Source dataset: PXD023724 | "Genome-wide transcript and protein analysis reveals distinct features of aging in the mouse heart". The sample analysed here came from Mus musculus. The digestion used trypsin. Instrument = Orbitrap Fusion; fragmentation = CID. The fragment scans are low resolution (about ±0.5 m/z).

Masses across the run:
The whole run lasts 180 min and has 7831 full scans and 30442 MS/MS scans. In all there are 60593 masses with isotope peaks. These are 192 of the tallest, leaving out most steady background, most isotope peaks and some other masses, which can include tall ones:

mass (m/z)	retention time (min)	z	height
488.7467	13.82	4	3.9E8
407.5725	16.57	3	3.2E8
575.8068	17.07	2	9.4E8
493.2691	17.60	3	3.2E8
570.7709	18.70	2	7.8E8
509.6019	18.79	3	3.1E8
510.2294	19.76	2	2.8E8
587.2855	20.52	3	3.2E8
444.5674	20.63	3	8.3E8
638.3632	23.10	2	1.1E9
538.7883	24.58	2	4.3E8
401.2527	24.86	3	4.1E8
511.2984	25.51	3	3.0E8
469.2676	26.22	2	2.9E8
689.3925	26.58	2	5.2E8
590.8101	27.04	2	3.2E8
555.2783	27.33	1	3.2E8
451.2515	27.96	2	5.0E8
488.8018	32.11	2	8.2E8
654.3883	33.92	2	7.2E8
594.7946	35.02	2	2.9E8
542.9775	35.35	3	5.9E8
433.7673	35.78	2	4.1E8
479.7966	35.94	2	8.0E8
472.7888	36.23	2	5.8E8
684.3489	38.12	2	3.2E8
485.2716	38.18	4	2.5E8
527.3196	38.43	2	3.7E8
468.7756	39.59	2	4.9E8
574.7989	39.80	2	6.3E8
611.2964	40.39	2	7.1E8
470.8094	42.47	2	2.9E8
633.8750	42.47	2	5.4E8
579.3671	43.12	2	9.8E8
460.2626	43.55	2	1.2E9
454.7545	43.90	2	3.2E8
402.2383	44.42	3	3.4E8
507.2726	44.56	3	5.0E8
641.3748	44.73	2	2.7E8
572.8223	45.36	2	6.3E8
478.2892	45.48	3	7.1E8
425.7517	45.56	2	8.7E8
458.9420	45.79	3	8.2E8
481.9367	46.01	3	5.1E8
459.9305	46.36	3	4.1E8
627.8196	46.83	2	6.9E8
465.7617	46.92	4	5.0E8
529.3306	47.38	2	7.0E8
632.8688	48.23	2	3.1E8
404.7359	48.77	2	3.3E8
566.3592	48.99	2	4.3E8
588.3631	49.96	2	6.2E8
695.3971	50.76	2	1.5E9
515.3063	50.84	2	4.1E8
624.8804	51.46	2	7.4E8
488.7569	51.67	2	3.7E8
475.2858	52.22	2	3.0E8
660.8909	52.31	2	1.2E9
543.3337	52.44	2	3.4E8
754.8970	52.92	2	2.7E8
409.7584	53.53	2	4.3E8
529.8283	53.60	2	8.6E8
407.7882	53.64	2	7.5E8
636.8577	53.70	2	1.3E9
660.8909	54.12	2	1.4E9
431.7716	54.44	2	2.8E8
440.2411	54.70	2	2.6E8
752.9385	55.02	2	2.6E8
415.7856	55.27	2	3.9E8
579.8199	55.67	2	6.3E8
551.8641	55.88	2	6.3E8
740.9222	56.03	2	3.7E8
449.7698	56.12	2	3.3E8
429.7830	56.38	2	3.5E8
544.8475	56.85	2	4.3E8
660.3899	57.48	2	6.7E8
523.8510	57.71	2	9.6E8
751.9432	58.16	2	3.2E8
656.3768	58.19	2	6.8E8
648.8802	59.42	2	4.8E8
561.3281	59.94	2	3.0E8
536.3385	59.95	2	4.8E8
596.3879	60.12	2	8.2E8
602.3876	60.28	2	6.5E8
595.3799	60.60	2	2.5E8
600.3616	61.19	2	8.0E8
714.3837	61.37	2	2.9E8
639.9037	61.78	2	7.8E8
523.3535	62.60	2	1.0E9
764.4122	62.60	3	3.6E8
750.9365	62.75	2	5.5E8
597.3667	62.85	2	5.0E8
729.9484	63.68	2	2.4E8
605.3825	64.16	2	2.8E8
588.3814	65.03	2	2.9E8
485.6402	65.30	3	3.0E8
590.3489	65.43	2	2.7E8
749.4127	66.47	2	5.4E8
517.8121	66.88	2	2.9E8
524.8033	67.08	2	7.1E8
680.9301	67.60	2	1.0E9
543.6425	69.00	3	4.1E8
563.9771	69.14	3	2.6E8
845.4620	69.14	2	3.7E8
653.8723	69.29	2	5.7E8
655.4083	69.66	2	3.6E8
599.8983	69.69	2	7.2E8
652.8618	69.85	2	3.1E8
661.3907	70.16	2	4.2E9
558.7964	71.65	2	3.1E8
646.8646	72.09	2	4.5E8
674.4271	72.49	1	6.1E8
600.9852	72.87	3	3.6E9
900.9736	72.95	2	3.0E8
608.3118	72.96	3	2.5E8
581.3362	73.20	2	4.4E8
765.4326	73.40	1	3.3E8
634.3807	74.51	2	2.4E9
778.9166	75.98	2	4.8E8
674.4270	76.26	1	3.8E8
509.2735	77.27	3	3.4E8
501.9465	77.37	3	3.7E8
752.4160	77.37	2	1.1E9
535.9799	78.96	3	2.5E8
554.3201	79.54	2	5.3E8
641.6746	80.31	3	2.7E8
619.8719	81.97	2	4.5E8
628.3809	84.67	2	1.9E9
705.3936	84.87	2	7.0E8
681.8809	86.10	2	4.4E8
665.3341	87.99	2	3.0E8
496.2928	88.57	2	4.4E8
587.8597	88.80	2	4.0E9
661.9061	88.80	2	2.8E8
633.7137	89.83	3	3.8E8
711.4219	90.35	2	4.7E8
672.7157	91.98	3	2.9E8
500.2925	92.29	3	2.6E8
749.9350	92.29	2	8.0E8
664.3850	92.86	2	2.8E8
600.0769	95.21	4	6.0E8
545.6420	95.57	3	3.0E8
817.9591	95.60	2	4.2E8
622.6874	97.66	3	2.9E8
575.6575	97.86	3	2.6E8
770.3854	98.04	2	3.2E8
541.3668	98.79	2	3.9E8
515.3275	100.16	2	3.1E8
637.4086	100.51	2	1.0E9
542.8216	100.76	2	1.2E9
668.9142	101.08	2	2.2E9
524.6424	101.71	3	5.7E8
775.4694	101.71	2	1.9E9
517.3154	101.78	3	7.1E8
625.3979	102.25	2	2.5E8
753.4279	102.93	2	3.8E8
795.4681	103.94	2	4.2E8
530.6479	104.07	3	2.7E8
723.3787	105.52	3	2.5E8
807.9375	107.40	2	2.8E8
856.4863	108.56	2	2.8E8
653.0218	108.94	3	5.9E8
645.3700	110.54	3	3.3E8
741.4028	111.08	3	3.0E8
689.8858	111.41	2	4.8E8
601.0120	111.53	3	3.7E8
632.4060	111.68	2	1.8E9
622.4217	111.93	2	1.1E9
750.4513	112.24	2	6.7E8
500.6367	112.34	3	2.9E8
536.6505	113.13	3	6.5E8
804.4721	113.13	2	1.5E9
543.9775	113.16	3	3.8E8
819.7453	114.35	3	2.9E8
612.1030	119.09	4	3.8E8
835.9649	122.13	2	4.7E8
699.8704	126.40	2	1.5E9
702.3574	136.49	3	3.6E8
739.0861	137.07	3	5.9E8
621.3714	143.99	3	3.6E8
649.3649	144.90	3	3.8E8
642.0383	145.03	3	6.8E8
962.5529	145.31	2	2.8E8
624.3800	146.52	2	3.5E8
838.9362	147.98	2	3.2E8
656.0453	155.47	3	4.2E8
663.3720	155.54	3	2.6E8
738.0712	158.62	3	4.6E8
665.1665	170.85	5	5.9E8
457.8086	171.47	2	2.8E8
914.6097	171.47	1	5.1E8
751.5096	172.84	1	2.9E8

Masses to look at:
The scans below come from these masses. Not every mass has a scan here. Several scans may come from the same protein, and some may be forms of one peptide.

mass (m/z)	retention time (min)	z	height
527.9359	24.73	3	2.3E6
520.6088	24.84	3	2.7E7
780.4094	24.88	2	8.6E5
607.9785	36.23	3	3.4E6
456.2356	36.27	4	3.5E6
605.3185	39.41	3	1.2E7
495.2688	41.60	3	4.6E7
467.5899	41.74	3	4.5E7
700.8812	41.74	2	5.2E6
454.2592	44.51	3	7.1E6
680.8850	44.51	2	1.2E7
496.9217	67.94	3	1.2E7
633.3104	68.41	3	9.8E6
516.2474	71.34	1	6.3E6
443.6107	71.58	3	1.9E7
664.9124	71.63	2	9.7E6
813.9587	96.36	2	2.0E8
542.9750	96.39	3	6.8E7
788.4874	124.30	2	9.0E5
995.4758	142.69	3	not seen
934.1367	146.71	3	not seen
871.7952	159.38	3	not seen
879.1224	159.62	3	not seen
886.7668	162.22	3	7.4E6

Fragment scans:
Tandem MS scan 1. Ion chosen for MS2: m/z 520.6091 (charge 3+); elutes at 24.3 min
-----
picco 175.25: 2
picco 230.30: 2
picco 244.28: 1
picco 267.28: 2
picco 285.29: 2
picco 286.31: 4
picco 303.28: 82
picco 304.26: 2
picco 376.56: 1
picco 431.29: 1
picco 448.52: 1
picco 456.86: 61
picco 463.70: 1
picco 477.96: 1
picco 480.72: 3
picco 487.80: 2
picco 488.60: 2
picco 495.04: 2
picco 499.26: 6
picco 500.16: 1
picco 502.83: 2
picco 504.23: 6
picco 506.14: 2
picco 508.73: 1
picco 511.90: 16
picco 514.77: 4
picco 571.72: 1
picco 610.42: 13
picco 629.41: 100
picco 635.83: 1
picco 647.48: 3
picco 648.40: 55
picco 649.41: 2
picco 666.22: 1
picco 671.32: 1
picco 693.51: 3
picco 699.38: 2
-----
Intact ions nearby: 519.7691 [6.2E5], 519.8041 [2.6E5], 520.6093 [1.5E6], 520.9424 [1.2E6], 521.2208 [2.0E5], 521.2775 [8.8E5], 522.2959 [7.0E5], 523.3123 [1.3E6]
Best match: (tmt)-MTADGRLPADQR, very high
From: Mitochondrial 2-oxoglutarate/malate carrier protein (Slc25a11, Q9CR62)
Peaks accounted for: 285.29 [y2-18], 303.28 [y2], 456.86 [y8^2+], 629.41 [b10^2+], 648.40 [b4], 649.41 [b4 isotope], 693.51 [b11^2+]

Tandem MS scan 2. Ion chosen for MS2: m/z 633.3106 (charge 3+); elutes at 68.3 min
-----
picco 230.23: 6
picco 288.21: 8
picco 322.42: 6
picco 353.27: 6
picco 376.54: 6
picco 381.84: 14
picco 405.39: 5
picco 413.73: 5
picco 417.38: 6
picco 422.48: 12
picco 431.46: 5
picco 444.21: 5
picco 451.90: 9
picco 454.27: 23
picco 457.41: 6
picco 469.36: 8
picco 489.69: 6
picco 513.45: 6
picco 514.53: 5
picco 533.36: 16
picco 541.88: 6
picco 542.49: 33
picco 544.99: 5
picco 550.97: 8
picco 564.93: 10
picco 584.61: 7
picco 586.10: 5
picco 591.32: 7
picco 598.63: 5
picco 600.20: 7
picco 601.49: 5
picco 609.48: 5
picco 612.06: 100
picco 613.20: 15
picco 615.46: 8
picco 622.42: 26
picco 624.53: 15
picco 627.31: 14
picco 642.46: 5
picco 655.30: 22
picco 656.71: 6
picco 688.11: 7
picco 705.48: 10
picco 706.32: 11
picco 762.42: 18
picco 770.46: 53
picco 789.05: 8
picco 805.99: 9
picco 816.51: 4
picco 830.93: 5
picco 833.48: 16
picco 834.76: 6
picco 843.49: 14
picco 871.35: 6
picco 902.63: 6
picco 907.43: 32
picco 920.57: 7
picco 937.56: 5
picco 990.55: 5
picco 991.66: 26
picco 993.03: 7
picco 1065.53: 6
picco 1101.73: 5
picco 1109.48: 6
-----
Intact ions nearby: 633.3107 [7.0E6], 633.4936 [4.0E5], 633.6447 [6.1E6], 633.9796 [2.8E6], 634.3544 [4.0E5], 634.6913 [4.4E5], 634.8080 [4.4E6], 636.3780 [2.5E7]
Best match: (tmt)-AIQYGASAHDWM(ox)FR, very high
From: Branched-chain-amino-acid aminotransferase, mitochondrial (Bcat2, O35855)
Peaks accounted for: 322.42 [y2], 381.84 [b5^2+], 451.90 [b7-18^2+], 454.27 [y6^2+], 469.36 [y3], 533.36 [y8^2+ or y13^3+], 542.49 [b3], 564.93 [b9^2+], 622.42 [b10^2+], 655.30 [y4], 705.48 [b4], 706.32 [b11-18^2+], 762.42 [b5], 770.46 [y5], 789.05 [b12^2+], 816.51 [b6-17], 833.48 [b6], 907.43 [y6], 920.57 [b7], 991.66 [b8], 1065.53 [y8]

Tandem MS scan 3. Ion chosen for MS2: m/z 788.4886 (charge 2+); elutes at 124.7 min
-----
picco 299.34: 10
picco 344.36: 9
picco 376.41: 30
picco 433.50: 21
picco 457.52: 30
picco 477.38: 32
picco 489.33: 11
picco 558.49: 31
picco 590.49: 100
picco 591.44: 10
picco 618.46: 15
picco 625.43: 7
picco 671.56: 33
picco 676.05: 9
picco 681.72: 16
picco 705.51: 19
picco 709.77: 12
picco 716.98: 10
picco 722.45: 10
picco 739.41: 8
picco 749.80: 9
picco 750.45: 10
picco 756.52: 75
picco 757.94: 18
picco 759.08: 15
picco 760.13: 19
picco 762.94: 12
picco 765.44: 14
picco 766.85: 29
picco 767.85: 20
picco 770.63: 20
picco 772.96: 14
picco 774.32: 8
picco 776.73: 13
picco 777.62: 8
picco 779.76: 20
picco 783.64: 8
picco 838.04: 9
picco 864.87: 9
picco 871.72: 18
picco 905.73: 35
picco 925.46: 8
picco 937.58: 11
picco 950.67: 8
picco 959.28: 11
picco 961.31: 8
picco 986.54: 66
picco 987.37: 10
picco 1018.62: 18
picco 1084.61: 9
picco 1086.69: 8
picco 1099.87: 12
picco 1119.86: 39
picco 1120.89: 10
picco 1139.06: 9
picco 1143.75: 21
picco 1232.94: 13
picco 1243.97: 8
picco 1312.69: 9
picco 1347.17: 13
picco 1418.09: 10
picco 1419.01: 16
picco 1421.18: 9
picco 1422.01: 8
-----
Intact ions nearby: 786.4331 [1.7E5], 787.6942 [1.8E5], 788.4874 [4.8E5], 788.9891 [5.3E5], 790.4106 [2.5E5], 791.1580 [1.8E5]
Best match: (tmt)-NITLLSDITK(tmt), very high
From: Thioredoxin-dependent peroxide reductase, mitochondrial (Prdx3, P20108)
Peaks accounted for: 344.36 [b1], 376.41 [y1], 457.52 [b2], 477.38 [y2], 558.49 [b3], 590.49 [y3], 591.44 [y3 isotope], 671.56 [b4], 705.51 [y4], 779.76 [parent-18^2+], 871.72 [b6], 905.73 [y6], 986.54 [b7], 987.37 [b7 isotope], 1018.62 [y7], 1099.87 [b8], 1119.86 [y8], 1120.89 [y8 isotope], 1232.94 [y9]

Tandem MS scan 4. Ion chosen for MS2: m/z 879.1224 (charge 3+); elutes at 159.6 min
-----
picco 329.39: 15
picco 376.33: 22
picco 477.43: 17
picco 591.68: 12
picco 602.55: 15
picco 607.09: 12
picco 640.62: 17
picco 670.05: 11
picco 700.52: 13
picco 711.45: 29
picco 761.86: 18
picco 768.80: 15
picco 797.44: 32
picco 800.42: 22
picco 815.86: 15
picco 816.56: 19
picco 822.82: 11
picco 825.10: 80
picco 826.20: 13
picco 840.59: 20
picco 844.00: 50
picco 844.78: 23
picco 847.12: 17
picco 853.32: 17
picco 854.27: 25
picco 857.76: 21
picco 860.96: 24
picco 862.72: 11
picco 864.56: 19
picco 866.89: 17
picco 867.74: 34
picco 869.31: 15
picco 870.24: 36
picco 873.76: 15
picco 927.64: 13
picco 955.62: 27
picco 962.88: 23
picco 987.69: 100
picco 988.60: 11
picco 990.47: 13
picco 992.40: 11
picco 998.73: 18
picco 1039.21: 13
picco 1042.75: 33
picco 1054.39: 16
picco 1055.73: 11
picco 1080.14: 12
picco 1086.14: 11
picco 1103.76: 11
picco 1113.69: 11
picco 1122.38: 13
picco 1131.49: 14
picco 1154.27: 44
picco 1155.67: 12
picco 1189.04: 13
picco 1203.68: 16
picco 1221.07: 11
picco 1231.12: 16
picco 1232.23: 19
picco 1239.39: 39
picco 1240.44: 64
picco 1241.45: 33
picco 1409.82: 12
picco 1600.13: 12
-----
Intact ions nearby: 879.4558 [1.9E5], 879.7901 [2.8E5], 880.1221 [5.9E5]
Best match: (tmt)-VTEQLIEAINNGDFEAYTK(tmt) and a sodium ion in place of a proton (+21.982 Da), position not fixed by the fragments, high
From: Calcium/calmodulin-dependent protein kinase type II subunit delta (Camk2d, Q6PHZ2)
Peaks accounted for: 329.39 [b1], 376.33 [y1], 477.43 [y2], 640.62 [y3], 711.45 [y4], 761.86 [y11^2+], 797.44 [y12^2+], 800.42 [b5], 825.10 [b13^2+], 840.59 [y5], 987.69 [y6], 988.60 [y6 isotope], 998.73 [b16^2+], 1039.21 [y16^2+], 1042.75 [b7], 1080.14 [b17^2+], 1103.76 [y17^2+], 1113.69 [b8], 1154.27 [y18^2+], 1409.82 [y10]

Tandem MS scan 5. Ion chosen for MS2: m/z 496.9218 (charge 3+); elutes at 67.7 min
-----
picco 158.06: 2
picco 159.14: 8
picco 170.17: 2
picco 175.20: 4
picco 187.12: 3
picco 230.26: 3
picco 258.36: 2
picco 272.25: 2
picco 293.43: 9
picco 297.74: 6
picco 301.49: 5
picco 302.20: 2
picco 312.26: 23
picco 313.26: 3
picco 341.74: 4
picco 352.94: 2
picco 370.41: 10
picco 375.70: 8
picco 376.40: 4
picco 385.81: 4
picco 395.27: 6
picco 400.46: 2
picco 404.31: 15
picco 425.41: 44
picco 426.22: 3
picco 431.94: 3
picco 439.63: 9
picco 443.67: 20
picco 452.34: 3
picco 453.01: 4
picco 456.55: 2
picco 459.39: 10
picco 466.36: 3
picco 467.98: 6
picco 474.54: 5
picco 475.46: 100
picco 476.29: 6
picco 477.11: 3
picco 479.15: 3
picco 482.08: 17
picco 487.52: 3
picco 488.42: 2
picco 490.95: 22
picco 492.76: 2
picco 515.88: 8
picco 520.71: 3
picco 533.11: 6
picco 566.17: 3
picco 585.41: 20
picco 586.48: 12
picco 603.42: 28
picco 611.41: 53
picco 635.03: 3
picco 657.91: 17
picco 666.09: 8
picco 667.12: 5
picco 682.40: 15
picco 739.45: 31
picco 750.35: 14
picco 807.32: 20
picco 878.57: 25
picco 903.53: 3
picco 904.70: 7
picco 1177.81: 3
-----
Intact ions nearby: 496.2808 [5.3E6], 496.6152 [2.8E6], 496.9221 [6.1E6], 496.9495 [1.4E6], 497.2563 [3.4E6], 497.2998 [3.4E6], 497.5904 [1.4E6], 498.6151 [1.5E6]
Best match: (tmt)-NDGSFGAWLHR, very high
From: Complement C4-B (C4b, P01029)
Peaks accounted for: 159.14 [imm W], 175.20 [y1], 312.26 [y2], 341.74 [y5^2+], 370.41 [y6^2+], 375.70 [b5^2+], 395.27 [b6-18^2+], 404.31 [b6^2+], 425.41 [y3], 426.22 [y3 isotope], 439.63 [b7^2+], 443.67 [y7^2+], 459.39 [b2], 487.52 [y8^2+], 490.95 [parent-18^3+], 515.88 [y9^2+], 585.41 [b4-18], 603.42 [b4], 611.41 [y4], 657.91 [b10^2+], 682.40 [y5], 739.45 [y6], 750.35 [b5], 807.32 [b6], 878.57 [b7], 1177.81 [b9]

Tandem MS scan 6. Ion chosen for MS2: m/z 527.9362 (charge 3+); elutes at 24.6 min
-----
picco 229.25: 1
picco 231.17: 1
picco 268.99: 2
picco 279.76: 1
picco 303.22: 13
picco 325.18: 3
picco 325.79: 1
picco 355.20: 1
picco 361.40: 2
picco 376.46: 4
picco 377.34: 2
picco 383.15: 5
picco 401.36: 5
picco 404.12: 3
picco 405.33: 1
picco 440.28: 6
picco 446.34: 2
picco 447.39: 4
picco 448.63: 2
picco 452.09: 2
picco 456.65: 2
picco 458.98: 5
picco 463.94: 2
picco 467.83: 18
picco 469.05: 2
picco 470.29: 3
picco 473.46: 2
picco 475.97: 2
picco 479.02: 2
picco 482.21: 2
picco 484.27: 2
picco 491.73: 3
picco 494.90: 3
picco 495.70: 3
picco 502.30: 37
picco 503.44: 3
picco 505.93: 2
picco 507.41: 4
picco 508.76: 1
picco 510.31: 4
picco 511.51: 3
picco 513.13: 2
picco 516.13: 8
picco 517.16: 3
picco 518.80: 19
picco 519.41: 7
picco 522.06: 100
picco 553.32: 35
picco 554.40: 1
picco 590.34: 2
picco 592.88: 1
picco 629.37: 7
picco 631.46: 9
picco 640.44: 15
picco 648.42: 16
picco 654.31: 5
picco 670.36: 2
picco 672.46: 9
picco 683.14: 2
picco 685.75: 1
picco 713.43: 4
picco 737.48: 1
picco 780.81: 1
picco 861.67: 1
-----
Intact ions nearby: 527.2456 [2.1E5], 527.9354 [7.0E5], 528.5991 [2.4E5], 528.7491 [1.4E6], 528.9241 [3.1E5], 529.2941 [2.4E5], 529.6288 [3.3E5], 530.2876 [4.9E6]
Against scan 1, this peptide measures about 21.98 Da heavier. The peaks in common include that scan's b4 and y2. Shifted by that mass, divided by the ion's charge: that scan's b10^2+ to 640.44, y8^2+ to 467.83.
Best match: (tmt)-MTADGRLPADQR and a sodium ion in place of a proton (+21.982 Da), position not fixed by the fragments, high
From: Mitochondrial 2-oxoglutarate/malate carrier protein (Slc25a11, Q9CR62)
Peaks accounted for: 303.22 [y2], 440.28 [y3], 467.83 [y8^2+], 522.06 [parent-18^3+], 631.46 [b10-18^2+ or b4-17], 640.44 [b10^2+], 648.42 [b4]

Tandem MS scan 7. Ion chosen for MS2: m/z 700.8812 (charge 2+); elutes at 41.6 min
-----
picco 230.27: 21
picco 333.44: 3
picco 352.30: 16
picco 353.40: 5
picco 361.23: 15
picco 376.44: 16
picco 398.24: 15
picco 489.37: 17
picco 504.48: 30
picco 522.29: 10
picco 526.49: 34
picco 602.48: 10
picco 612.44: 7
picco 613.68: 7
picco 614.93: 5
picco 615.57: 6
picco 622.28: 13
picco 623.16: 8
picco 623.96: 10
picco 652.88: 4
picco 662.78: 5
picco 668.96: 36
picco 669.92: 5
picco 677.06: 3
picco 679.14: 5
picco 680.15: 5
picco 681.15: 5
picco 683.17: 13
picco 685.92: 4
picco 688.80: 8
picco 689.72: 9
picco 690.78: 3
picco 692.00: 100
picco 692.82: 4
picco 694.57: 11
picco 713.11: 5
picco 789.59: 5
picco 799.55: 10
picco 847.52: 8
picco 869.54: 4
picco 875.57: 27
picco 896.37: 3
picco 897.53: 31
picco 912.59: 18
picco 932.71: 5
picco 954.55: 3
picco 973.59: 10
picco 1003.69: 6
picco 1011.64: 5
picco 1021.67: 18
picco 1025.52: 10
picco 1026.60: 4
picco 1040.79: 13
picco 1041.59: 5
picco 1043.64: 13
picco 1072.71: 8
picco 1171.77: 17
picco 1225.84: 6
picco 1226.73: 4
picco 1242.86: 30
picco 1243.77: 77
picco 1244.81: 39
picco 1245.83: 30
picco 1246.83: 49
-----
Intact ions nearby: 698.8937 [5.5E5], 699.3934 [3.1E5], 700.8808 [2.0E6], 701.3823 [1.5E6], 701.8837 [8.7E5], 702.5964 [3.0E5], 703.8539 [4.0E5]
Best match: (tmt)-MQLSGEGAK(tmt) plus a sodium ion in place of a proton (+21.982 Da), site not determined, high
From: Mitochondrial 2-oxoglutarate/malate carrier protein (Slc25a11, Q9CR62)
Peaks accounted for: 333.44 [a1], 361.23 [b1], 376.44 [y1], 489.37 [b2], 504.48 [y3], 602.48 [b3], 692.00 [parent-18^2+], 694.57 [y5-18], 799.55 [y6], 869.54 [a6], 897.53 [b6], 912.59 [y7], 954.55 [b7], 1025.52 [b8], 1026.60 [b8 isotope], 1040.79 [y8]

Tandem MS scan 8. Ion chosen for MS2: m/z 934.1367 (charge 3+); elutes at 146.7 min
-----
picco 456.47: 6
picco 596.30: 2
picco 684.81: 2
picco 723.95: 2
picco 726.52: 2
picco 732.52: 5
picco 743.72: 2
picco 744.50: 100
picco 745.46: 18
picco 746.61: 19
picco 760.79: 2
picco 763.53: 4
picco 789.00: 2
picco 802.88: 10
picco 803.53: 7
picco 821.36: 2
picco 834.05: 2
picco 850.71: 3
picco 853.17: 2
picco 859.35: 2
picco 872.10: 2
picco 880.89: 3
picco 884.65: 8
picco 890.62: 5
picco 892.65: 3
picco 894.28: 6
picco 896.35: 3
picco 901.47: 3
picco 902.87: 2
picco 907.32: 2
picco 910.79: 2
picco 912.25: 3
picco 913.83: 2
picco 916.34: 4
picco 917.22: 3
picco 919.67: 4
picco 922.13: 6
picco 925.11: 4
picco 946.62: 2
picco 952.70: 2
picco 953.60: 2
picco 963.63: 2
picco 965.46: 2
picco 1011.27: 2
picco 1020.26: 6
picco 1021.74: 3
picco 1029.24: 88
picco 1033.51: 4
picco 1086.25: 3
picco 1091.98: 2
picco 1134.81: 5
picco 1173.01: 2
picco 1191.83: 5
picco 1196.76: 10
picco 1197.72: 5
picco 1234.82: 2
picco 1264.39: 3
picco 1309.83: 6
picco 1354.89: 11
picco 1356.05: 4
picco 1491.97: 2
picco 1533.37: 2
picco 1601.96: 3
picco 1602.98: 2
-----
Best match: (tmt)-PEPPLEELGYHIYSSDPPFEVR, very high
From: Pyruvate dehydrogenase E1 component subunit alpha, somatic form, mitochondrial (Pdha1, P35486)
Peaks accounted for: 456.47 [b2], 723.95 [y12^2+], 726.52 [y6-18], 744.50 [y6], 745.46 [y6 isotope], 746.61 [b11^2+], 763.53 [b5], 802.88 [b12^2+], 834.05 [y14^2+], 884.65 [b13^2+], 890.62 [y15^2+], 892.65 [b6], 946.62 [y8], 1021.74 [b7], 1029.24 [b16^2+], 1134.81 [b8], 1191.83 [b9], 1196.76 [y10], 1197.72 [y10 isotope], 1264.39 [b20^2+], 1309.83 [y11], 1354.89 [b10], 1356.05 [b10 isotope], 1491.97 [b11]

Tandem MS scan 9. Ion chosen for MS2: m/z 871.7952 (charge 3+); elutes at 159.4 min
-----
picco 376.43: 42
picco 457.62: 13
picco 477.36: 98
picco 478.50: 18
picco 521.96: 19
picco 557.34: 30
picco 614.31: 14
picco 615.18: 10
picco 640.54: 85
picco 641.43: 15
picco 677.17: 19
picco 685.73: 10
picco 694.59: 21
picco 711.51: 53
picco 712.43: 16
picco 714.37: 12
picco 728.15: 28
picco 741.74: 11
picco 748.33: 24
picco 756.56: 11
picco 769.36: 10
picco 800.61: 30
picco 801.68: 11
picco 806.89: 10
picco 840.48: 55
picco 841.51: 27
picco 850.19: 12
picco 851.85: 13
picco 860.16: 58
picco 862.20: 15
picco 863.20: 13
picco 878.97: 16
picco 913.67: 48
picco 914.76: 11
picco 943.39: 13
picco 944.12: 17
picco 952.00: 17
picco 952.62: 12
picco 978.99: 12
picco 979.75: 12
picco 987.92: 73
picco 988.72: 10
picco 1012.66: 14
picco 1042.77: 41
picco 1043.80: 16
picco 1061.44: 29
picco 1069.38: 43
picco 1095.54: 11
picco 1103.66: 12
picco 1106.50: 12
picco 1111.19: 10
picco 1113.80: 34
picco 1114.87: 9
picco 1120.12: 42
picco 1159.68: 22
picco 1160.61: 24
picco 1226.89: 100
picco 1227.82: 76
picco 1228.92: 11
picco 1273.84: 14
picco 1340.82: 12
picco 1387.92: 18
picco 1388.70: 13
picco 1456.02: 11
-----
Against scan 4, this peptide measures about 21.98 Da lighter. The peaks in common include scan 4's b5, b7, b8, y1, y2, y3, y4 and y5. Shifted by that mass, divided by the ion's charge: scan 4's b16^2+ to 987.92, b17^2+ to 1069.38, y10 to 1387.92.
Best match: (tmt)-VTEQLIEAINNGDFEAYTK(tmt), very high
From: Calcium/calmodulin-dependent protein kinase type II subunit delta (Camk2d, Q6PHZ2)
Peaks accounted for: 376.43 [y1], 477.36 [y2], 478.50 [y2 isotope], 614.31 [b9^2+], 640.54 [y3], 641.43 [y3 isotope], 694.59 [y10^2+], 711.51 [y4], 712.43 [y4 isotope], 728.15 [b11^2+], 756.56 [b12^2+], 800.61 [b5], 801.68 [b5 isotope], 840.48 [y5], 841.51 [y5 isotope], 913.67 [b6], 914.76 [b6 isotope], 987.92 [b16^2+], 1042.77 [b7], 1043.80 [b7 isotope], 1069.38 [b17^2+], 1113.80 [b8], 1114.87 [b8 isotope], 1159.68 [y8], 1226.89 [b9], 1227.82 [b9 isotope], 1273.84 [y9], 1340.82 [b10], 1387.92 [y10]

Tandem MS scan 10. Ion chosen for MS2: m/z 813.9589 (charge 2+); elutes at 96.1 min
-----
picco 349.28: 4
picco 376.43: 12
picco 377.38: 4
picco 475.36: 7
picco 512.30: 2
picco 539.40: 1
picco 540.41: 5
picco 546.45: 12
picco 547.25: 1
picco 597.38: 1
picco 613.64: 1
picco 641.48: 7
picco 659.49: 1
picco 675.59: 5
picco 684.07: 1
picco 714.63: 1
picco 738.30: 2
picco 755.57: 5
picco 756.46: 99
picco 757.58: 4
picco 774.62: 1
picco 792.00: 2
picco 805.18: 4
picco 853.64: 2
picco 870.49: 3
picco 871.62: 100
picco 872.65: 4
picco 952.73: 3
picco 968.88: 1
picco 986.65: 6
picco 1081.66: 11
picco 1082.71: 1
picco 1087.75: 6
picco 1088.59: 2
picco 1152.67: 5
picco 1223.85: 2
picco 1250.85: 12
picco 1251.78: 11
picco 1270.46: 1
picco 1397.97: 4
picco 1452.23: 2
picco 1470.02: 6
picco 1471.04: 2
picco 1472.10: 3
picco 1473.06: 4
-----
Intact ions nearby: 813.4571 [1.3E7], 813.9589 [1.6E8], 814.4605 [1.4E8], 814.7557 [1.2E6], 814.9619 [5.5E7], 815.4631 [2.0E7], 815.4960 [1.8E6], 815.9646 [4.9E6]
Best match: (tmt)-FYTDPVEAVK(tmt), very high
From: Succinyl-CoA:3-ketoacid coenzyme A transferase 1, mitochondrial (Oxct1, Q9D0K2)
Peaks accounted for: 349.28 [a1], 376.43 [y1], 377.38 [b1], 475.36 [y2], 512.30 [a2], 540.41 [b2], 546.45 [y3], 641.48 [b3], 675.59 [y4], 756.46 [b4], 805.18 [parent-18^2+], 871.62 [y6], 872.65 [y6 isotope], 952.73 [b6], 986.65 [y7], 1081.66 [b7], 1082.71 [b7 isotope], 1087.75 [y8], 1088.59 [y8 isotope], 1152.67 [b8], 1250.85 [y9], 1251.78 [b9]

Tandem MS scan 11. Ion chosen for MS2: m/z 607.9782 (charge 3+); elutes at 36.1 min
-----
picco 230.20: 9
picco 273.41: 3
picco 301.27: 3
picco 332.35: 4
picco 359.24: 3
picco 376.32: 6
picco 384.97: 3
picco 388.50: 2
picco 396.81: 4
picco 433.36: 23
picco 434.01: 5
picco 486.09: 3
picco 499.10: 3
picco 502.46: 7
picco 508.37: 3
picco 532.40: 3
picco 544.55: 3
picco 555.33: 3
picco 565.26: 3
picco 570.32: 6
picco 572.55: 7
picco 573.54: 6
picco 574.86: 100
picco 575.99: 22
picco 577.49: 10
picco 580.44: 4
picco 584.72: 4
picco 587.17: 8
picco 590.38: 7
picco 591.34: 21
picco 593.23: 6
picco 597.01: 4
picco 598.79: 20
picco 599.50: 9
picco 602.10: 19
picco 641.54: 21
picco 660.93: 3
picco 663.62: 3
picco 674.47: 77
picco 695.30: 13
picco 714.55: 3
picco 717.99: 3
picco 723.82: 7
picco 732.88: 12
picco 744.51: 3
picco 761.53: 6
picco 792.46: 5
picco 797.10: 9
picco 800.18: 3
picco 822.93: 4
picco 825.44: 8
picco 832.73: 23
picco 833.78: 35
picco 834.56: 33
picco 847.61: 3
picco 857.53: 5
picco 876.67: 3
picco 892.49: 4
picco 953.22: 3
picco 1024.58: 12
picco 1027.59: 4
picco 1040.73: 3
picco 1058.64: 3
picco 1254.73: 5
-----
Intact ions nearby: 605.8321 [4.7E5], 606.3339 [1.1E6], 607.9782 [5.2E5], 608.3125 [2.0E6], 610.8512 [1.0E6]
Best match: (tmt)-ASNGDAWVEAHGK(tmt), carrying a sodium ion in place of a proton (+21.982 Da) at an undetermined site, high
From: Stress-70 protein, mitochondrial (Hspa9, P38647)
Peaks accounted for: 273.41 [a1], 301.27 [b1], 376.32 [y1], 388.50 [b2], 433.36 [y2], 502.46 [b3], 574.86 [y8^2+], 591.34 [b9^2+], 602.10 [parent-18^3+], 641.54 [y4], 660.93 [y10^2+], 674.47 [b5], 695.30 [b11^2+], 717.99 [y11^2+], 761.53 [y12^2+], 792.46 [y5]

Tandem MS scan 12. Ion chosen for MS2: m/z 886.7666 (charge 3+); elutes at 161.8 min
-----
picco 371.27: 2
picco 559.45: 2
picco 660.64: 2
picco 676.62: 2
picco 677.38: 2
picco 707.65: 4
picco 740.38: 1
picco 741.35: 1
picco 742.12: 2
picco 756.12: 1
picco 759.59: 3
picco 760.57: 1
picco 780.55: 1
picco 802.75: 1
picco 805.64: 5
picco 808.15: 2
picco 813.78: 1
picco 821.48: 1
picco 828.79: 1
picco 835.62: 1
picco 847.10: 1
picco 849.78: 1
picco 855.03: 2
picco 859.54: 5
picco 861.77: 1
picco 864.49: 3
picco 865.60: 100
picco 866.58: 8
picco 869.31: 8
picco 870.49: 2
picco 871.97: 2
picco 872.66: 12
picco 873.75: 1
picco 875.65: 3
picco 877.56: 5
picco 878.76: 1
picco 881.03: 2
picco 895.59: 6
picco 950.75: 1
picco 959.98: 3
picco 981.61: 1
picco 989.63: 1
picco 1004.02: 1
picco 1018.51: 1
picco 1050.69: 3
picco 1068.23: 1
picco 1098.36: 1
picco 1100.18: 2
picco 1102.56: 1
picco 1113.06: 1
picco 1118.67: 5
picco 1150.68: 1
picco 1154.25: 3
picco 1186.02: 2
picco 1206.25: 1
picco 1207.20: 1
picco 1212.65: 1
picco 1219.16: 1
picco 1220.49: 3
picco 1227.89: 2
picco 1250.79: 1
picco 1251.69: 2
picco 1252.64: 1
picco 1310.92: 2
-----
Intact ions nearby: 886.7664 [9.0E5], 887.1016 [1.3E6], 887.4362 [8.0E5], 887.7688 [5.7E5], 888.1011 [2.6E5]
Best match: not identified

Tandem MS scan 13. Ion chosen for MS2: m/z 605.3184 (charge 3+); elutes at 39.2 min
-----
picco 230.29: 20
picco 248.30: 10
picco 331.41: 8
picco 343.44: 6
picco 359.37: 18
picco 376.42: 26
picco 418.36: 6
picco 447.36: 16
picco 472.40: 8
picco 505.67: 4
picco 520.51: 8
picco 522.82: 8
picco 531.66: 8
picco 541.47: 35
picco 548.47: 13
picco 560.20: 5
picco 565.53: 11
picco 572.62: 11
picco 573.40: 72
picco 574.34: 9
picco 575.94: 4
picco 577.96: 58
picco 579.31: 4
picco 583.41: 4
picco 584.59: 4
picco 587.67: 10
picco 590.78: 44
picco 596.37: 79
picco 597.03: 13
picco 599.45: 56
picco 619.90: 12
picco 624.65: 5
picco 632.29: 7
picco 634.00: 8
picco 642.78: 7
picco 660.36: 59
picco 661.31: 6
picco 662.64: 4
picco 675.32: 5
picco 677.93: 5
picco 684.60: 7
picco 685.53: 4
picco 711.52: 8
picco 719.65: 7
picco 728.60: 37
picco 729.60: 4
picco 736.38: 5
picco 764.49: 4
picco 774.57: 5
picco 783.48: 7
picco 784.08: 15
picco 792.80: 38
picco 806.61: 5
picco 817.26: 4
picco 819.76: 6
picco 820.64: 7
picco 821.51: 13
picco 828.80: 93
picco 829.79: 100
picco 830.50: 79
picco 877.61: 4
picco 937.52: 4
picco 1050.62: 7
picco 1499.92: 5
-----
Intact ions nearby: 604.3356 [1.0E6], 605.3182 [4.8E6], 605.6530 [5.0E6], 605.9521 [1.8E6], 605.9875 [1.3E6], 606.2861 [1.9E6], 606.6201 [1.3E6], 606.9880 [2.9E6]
Best match: not identified

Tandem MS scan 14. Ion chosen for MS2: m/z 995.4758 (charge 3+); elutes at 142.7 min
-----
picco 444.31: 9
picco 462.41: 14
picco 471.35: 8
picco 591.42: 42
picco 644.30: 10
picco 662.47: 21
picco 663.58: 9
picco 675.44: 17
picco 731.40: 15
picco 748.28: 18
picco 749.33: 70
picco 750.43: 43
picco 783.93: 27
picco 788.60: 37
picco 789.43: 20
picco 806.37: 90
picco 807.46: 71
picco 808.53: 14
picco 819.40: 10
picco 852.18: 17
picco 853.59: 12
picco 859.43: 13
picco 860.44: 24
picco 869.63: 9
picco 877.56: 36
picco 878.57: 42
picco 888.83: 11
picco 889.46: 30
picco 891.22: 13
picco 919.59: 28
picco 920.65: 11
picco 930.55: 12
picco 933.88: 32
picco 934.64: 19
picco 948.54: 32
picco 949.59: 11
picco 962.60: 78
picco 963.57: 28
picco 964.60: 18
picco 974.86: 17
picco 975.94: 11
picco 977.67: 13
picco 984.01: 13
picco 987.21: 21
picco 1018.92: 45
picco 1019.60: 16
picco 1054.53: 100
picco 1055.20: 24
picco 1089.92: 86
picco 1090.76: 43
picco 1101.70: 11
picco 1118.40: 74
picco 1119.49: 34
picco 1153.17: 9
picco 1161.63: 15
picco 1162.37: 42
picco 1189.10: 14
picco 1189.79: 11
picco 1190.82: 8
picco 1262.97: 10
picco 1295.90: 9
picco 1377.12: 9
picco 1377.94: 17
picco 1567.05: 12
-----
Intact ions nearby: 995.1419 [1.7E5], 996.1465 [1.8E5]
Best match: (tmt)-SFPN(deam)PFPDYEAAASAAGLAAGSAEETGR, very low
From: LanC-like protein 2 (Lancl2, Q9JJK2), if the peptide is right
Peaks accounted for: 444.31 [y4-18], 462.41 [y4], 591.42 [y5], 644.30 [y6-18], 662.47 [y6], 663.58 [y6 isotope], 731.40 [y7-18], 749.33 [y7], 750.43 [y7 isotope], 806.37 [y8], 859.43 [y9-18], 860.44 [y9-17], 877.56 [y9], 889.46 [b15-18^2+], 930.55 [y10-18], 933.88 [b16^2+], 948.54 [y10], 949.59 [y10 isotope], 962.60 [b17^2+], 1018.92 [b18^2+], 1054.53 [b19^2+], 1089.92 [b20^2+], 1118.40 [y12 or b21^2+], 1153.17 [b22-18^2+], 1162.37 [b22^2+], 1189.79 [y13], 1190.82 [y13 isotope], 1377.12 [b26^2+]

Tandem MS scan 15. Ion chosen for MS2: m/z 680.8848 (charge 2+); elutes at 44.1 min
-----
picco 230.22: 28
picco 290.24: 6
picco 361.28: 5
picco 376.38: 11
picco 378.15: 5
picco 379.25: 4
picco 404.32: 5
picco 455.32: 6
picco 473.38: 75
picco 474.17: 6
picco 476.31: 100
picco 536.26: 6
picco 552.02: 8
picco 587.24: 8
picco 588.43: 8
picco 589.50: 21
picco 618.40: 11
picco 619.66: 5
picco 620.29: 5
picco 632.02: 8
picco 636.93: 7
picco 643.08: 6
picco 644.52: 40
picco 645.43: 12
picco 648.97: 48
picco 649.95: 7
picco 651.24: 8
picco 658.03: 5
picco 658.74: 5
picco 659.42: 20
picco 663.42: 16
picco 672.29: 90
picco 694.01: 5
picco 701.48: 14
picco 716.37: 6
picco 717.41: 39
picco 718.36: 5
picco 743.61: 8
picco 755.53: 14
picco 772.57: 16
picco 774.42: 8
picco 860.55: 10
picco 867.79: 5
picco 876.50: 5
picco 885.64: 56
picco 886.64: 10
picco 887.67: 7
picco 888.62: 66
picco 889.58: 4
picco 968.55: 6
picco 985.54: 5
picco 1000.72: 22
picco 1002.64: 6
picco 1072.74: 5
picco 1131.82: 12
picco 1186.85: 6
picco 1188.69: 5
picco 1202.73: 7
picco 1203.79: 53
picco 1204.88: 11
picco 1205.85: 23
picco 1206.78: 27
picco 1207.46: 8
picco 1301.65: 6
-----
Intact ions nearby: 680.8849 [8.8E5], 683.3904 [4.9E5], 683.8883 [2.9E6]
Best match: (tmt)-MDLQGNPK(tmt), very high
From: Myosin-binding protein H-like (Mybphl, Q5FW53)
Peaks accounted for: 361.28 [b1], 376.38 [y1], 455.32 [y2-18], 473.38 [y2], 476.31 [b2], 589.50 [b3], 644.52 [y4], 645.43 [y4 isotope], 672.29 [parent-18^2+], 717.41 [b4], 718.36 [b4 isotope], 755.53 [y5-17], 772.57 [y5], 774.42 [b5], 860.55 [a6], 885.64 [y6], 886.64 [y6 isotope], 888.62 [b6], 889.58 [b6 isotope], 968.55 [b7-17], 985.54 [b7], 1000.72 [y7]

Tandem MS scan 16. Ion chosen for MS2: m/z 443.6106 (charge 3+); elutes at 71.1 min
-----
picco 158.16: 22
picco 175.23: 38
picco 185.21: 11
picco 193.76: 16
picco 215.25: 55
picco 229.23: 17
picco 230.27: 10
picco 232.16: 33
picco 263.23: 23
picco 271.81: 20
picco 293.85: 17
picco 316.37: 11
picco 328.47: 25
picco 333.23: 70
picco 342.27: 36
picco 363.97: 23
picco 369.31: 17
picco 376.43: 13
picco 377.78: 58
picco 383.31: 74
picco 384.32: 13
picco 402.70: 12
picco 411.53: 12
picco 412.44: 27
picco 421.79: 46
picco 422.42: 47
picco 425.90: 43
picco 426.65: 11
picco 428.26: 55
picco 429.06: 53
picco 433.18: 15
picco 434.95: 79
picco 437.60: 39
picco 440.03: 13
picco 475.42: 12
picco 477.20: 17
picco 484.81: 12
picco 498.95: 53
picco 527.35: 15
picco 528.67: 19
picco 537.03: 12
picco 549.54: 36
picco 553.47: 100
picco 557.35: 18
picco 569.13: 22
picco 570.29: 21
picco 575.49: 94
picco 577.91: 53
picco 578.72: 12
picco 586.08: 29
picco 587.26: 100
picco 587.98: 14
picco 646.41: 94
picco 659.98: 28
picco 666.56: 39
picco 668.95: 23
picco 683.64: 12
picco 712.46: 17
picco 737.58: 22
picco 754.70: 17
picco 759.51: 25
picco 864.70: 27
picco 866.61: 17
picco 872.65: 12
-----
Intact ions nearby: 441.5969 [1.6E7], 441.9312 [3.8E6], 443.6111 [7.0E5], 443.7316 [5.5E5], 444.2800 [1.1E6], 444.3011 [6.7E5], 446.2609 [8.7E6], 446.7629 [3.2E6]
Best match: (tmt)-RAILAELTGR, very high
From: Pyruvate dehydrogenase E1 component subunit alpha, somatic form, mitochondrial (Pdha1, P35486)
Peaks accounted for: 158.16 [y1-17], 175.23 [y1], 193.76 [b1^2+], 229.23 [b2^2+], 232.16 [y2], 333.23 [y3], 342.27 [b4^2+], 377.78 [b5^2+], 498.95 [b7^2+], 549.54 [b8^2+], 575.49 [y5], 577.91 [b9^2+], 646.41 [y6], 683.64 [b4], 754.70 [b5], 759.51 [y7], 872.65 [y8]

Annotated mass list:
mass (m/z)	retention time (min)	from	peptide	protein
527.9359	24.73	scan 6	(tmt)-MTADGRLPADQR, carrying a sodium ion in place of a proton (+21.982 Da) at an undetermined site	Slc25a11
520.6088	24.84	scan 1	(tmt)-MTADGRLPADQR	Slc25a11
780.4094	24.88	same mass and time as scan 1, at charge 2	(tmt)-MTADGRLPADQR	Slc25a11
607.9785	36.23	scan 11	(tmt)-ASNGDAWVEAHGK(tmt) + a sodium ion in place of a proton (+21.982 Da) (site open)	Hspa9
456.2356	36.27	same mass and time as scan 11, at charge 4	(tmt)-ASNGDAWVEAHGK(tmt) with a sodium ion in place of a proton (+21.982 Da); the site is not settled	Hspa9
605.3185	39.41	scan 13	unknown	-
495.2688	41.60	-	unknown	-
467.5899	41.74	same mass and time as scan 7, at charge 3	(tmt)-MQLSGEGAK(tmt) with a sodium ion in place of a proton (+21.982 Da) (unlocalised)	Slc25a11
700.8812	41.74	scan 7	(tmt)-MQLSGEGAK(tmt) + a sodium ion in place of a proton (+21.982 Da) (site open)	Slc25a11
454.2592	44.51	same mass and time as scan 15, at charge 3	(tmt)-MDLQGNPK(tmt)	Mybphl
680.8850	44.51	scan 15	(tmt)-MDLQGNPK(tmt)	Mybphl
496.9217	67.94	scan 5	(tmt)-NDGSFGAWLHR	C4b
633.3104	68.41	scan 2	(tmt)-AIQYGASAHDWM(ox)FR	Bcat2
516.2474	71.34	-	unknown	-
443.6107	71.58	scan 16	(tmt)-RAILAELTGR	Pdha1
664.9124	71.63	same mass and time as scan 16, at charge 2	(tmt)-RAILAELTGR	Pdha1
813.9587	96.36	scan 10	(tmt)-FYTDPVEAVK(tmt)	Oxct1
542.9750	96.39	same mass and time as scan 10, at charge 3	(tmt)-FYTDPVEAVK(tmt)	Oxct1
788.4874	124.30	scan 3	(tmt)-NITLLSDITK(tmt)	Prdx3
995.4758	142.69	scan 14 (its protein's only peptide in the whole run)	(tmt)-SFPN(deam)PFPDYEAAASAAGLAAGSAEETGR (only a guess)	Lancl2, if the peptide is right (rests on one peptide)
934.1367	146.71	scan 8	(tmt)-PEPPLEELGYHIYSSDPPFEVR	Pdha1
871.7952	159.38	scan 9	(tmt)-VTEQLIEAINNGDFEAYTK(tmt)	Camk2d
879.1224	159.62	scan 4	(tmt)-VTEQLIEAINNGDFEAYTK(tmt) + a sodium ion in place of a proton (+21.982 Da) (site open)	Camk2d
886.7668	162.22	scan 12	unknown	-

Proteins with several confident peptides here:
- Scans 1, 6 and 7: 2 peptides of Mitochondrial 2-oxoglutarate/malate carrier protein (Slc25a11, Q9CR62). These scans cover residues 49-57 and 147-158 of its 314 residues.
- Scans 8 and 16: 2 peptides of Pyruvate dehydrogenase E1 component subunit alpha, somatic form, mitochondrial (Pdha1, P35486). These scans cover residues 132-141 and 357-378 of its 390 residues.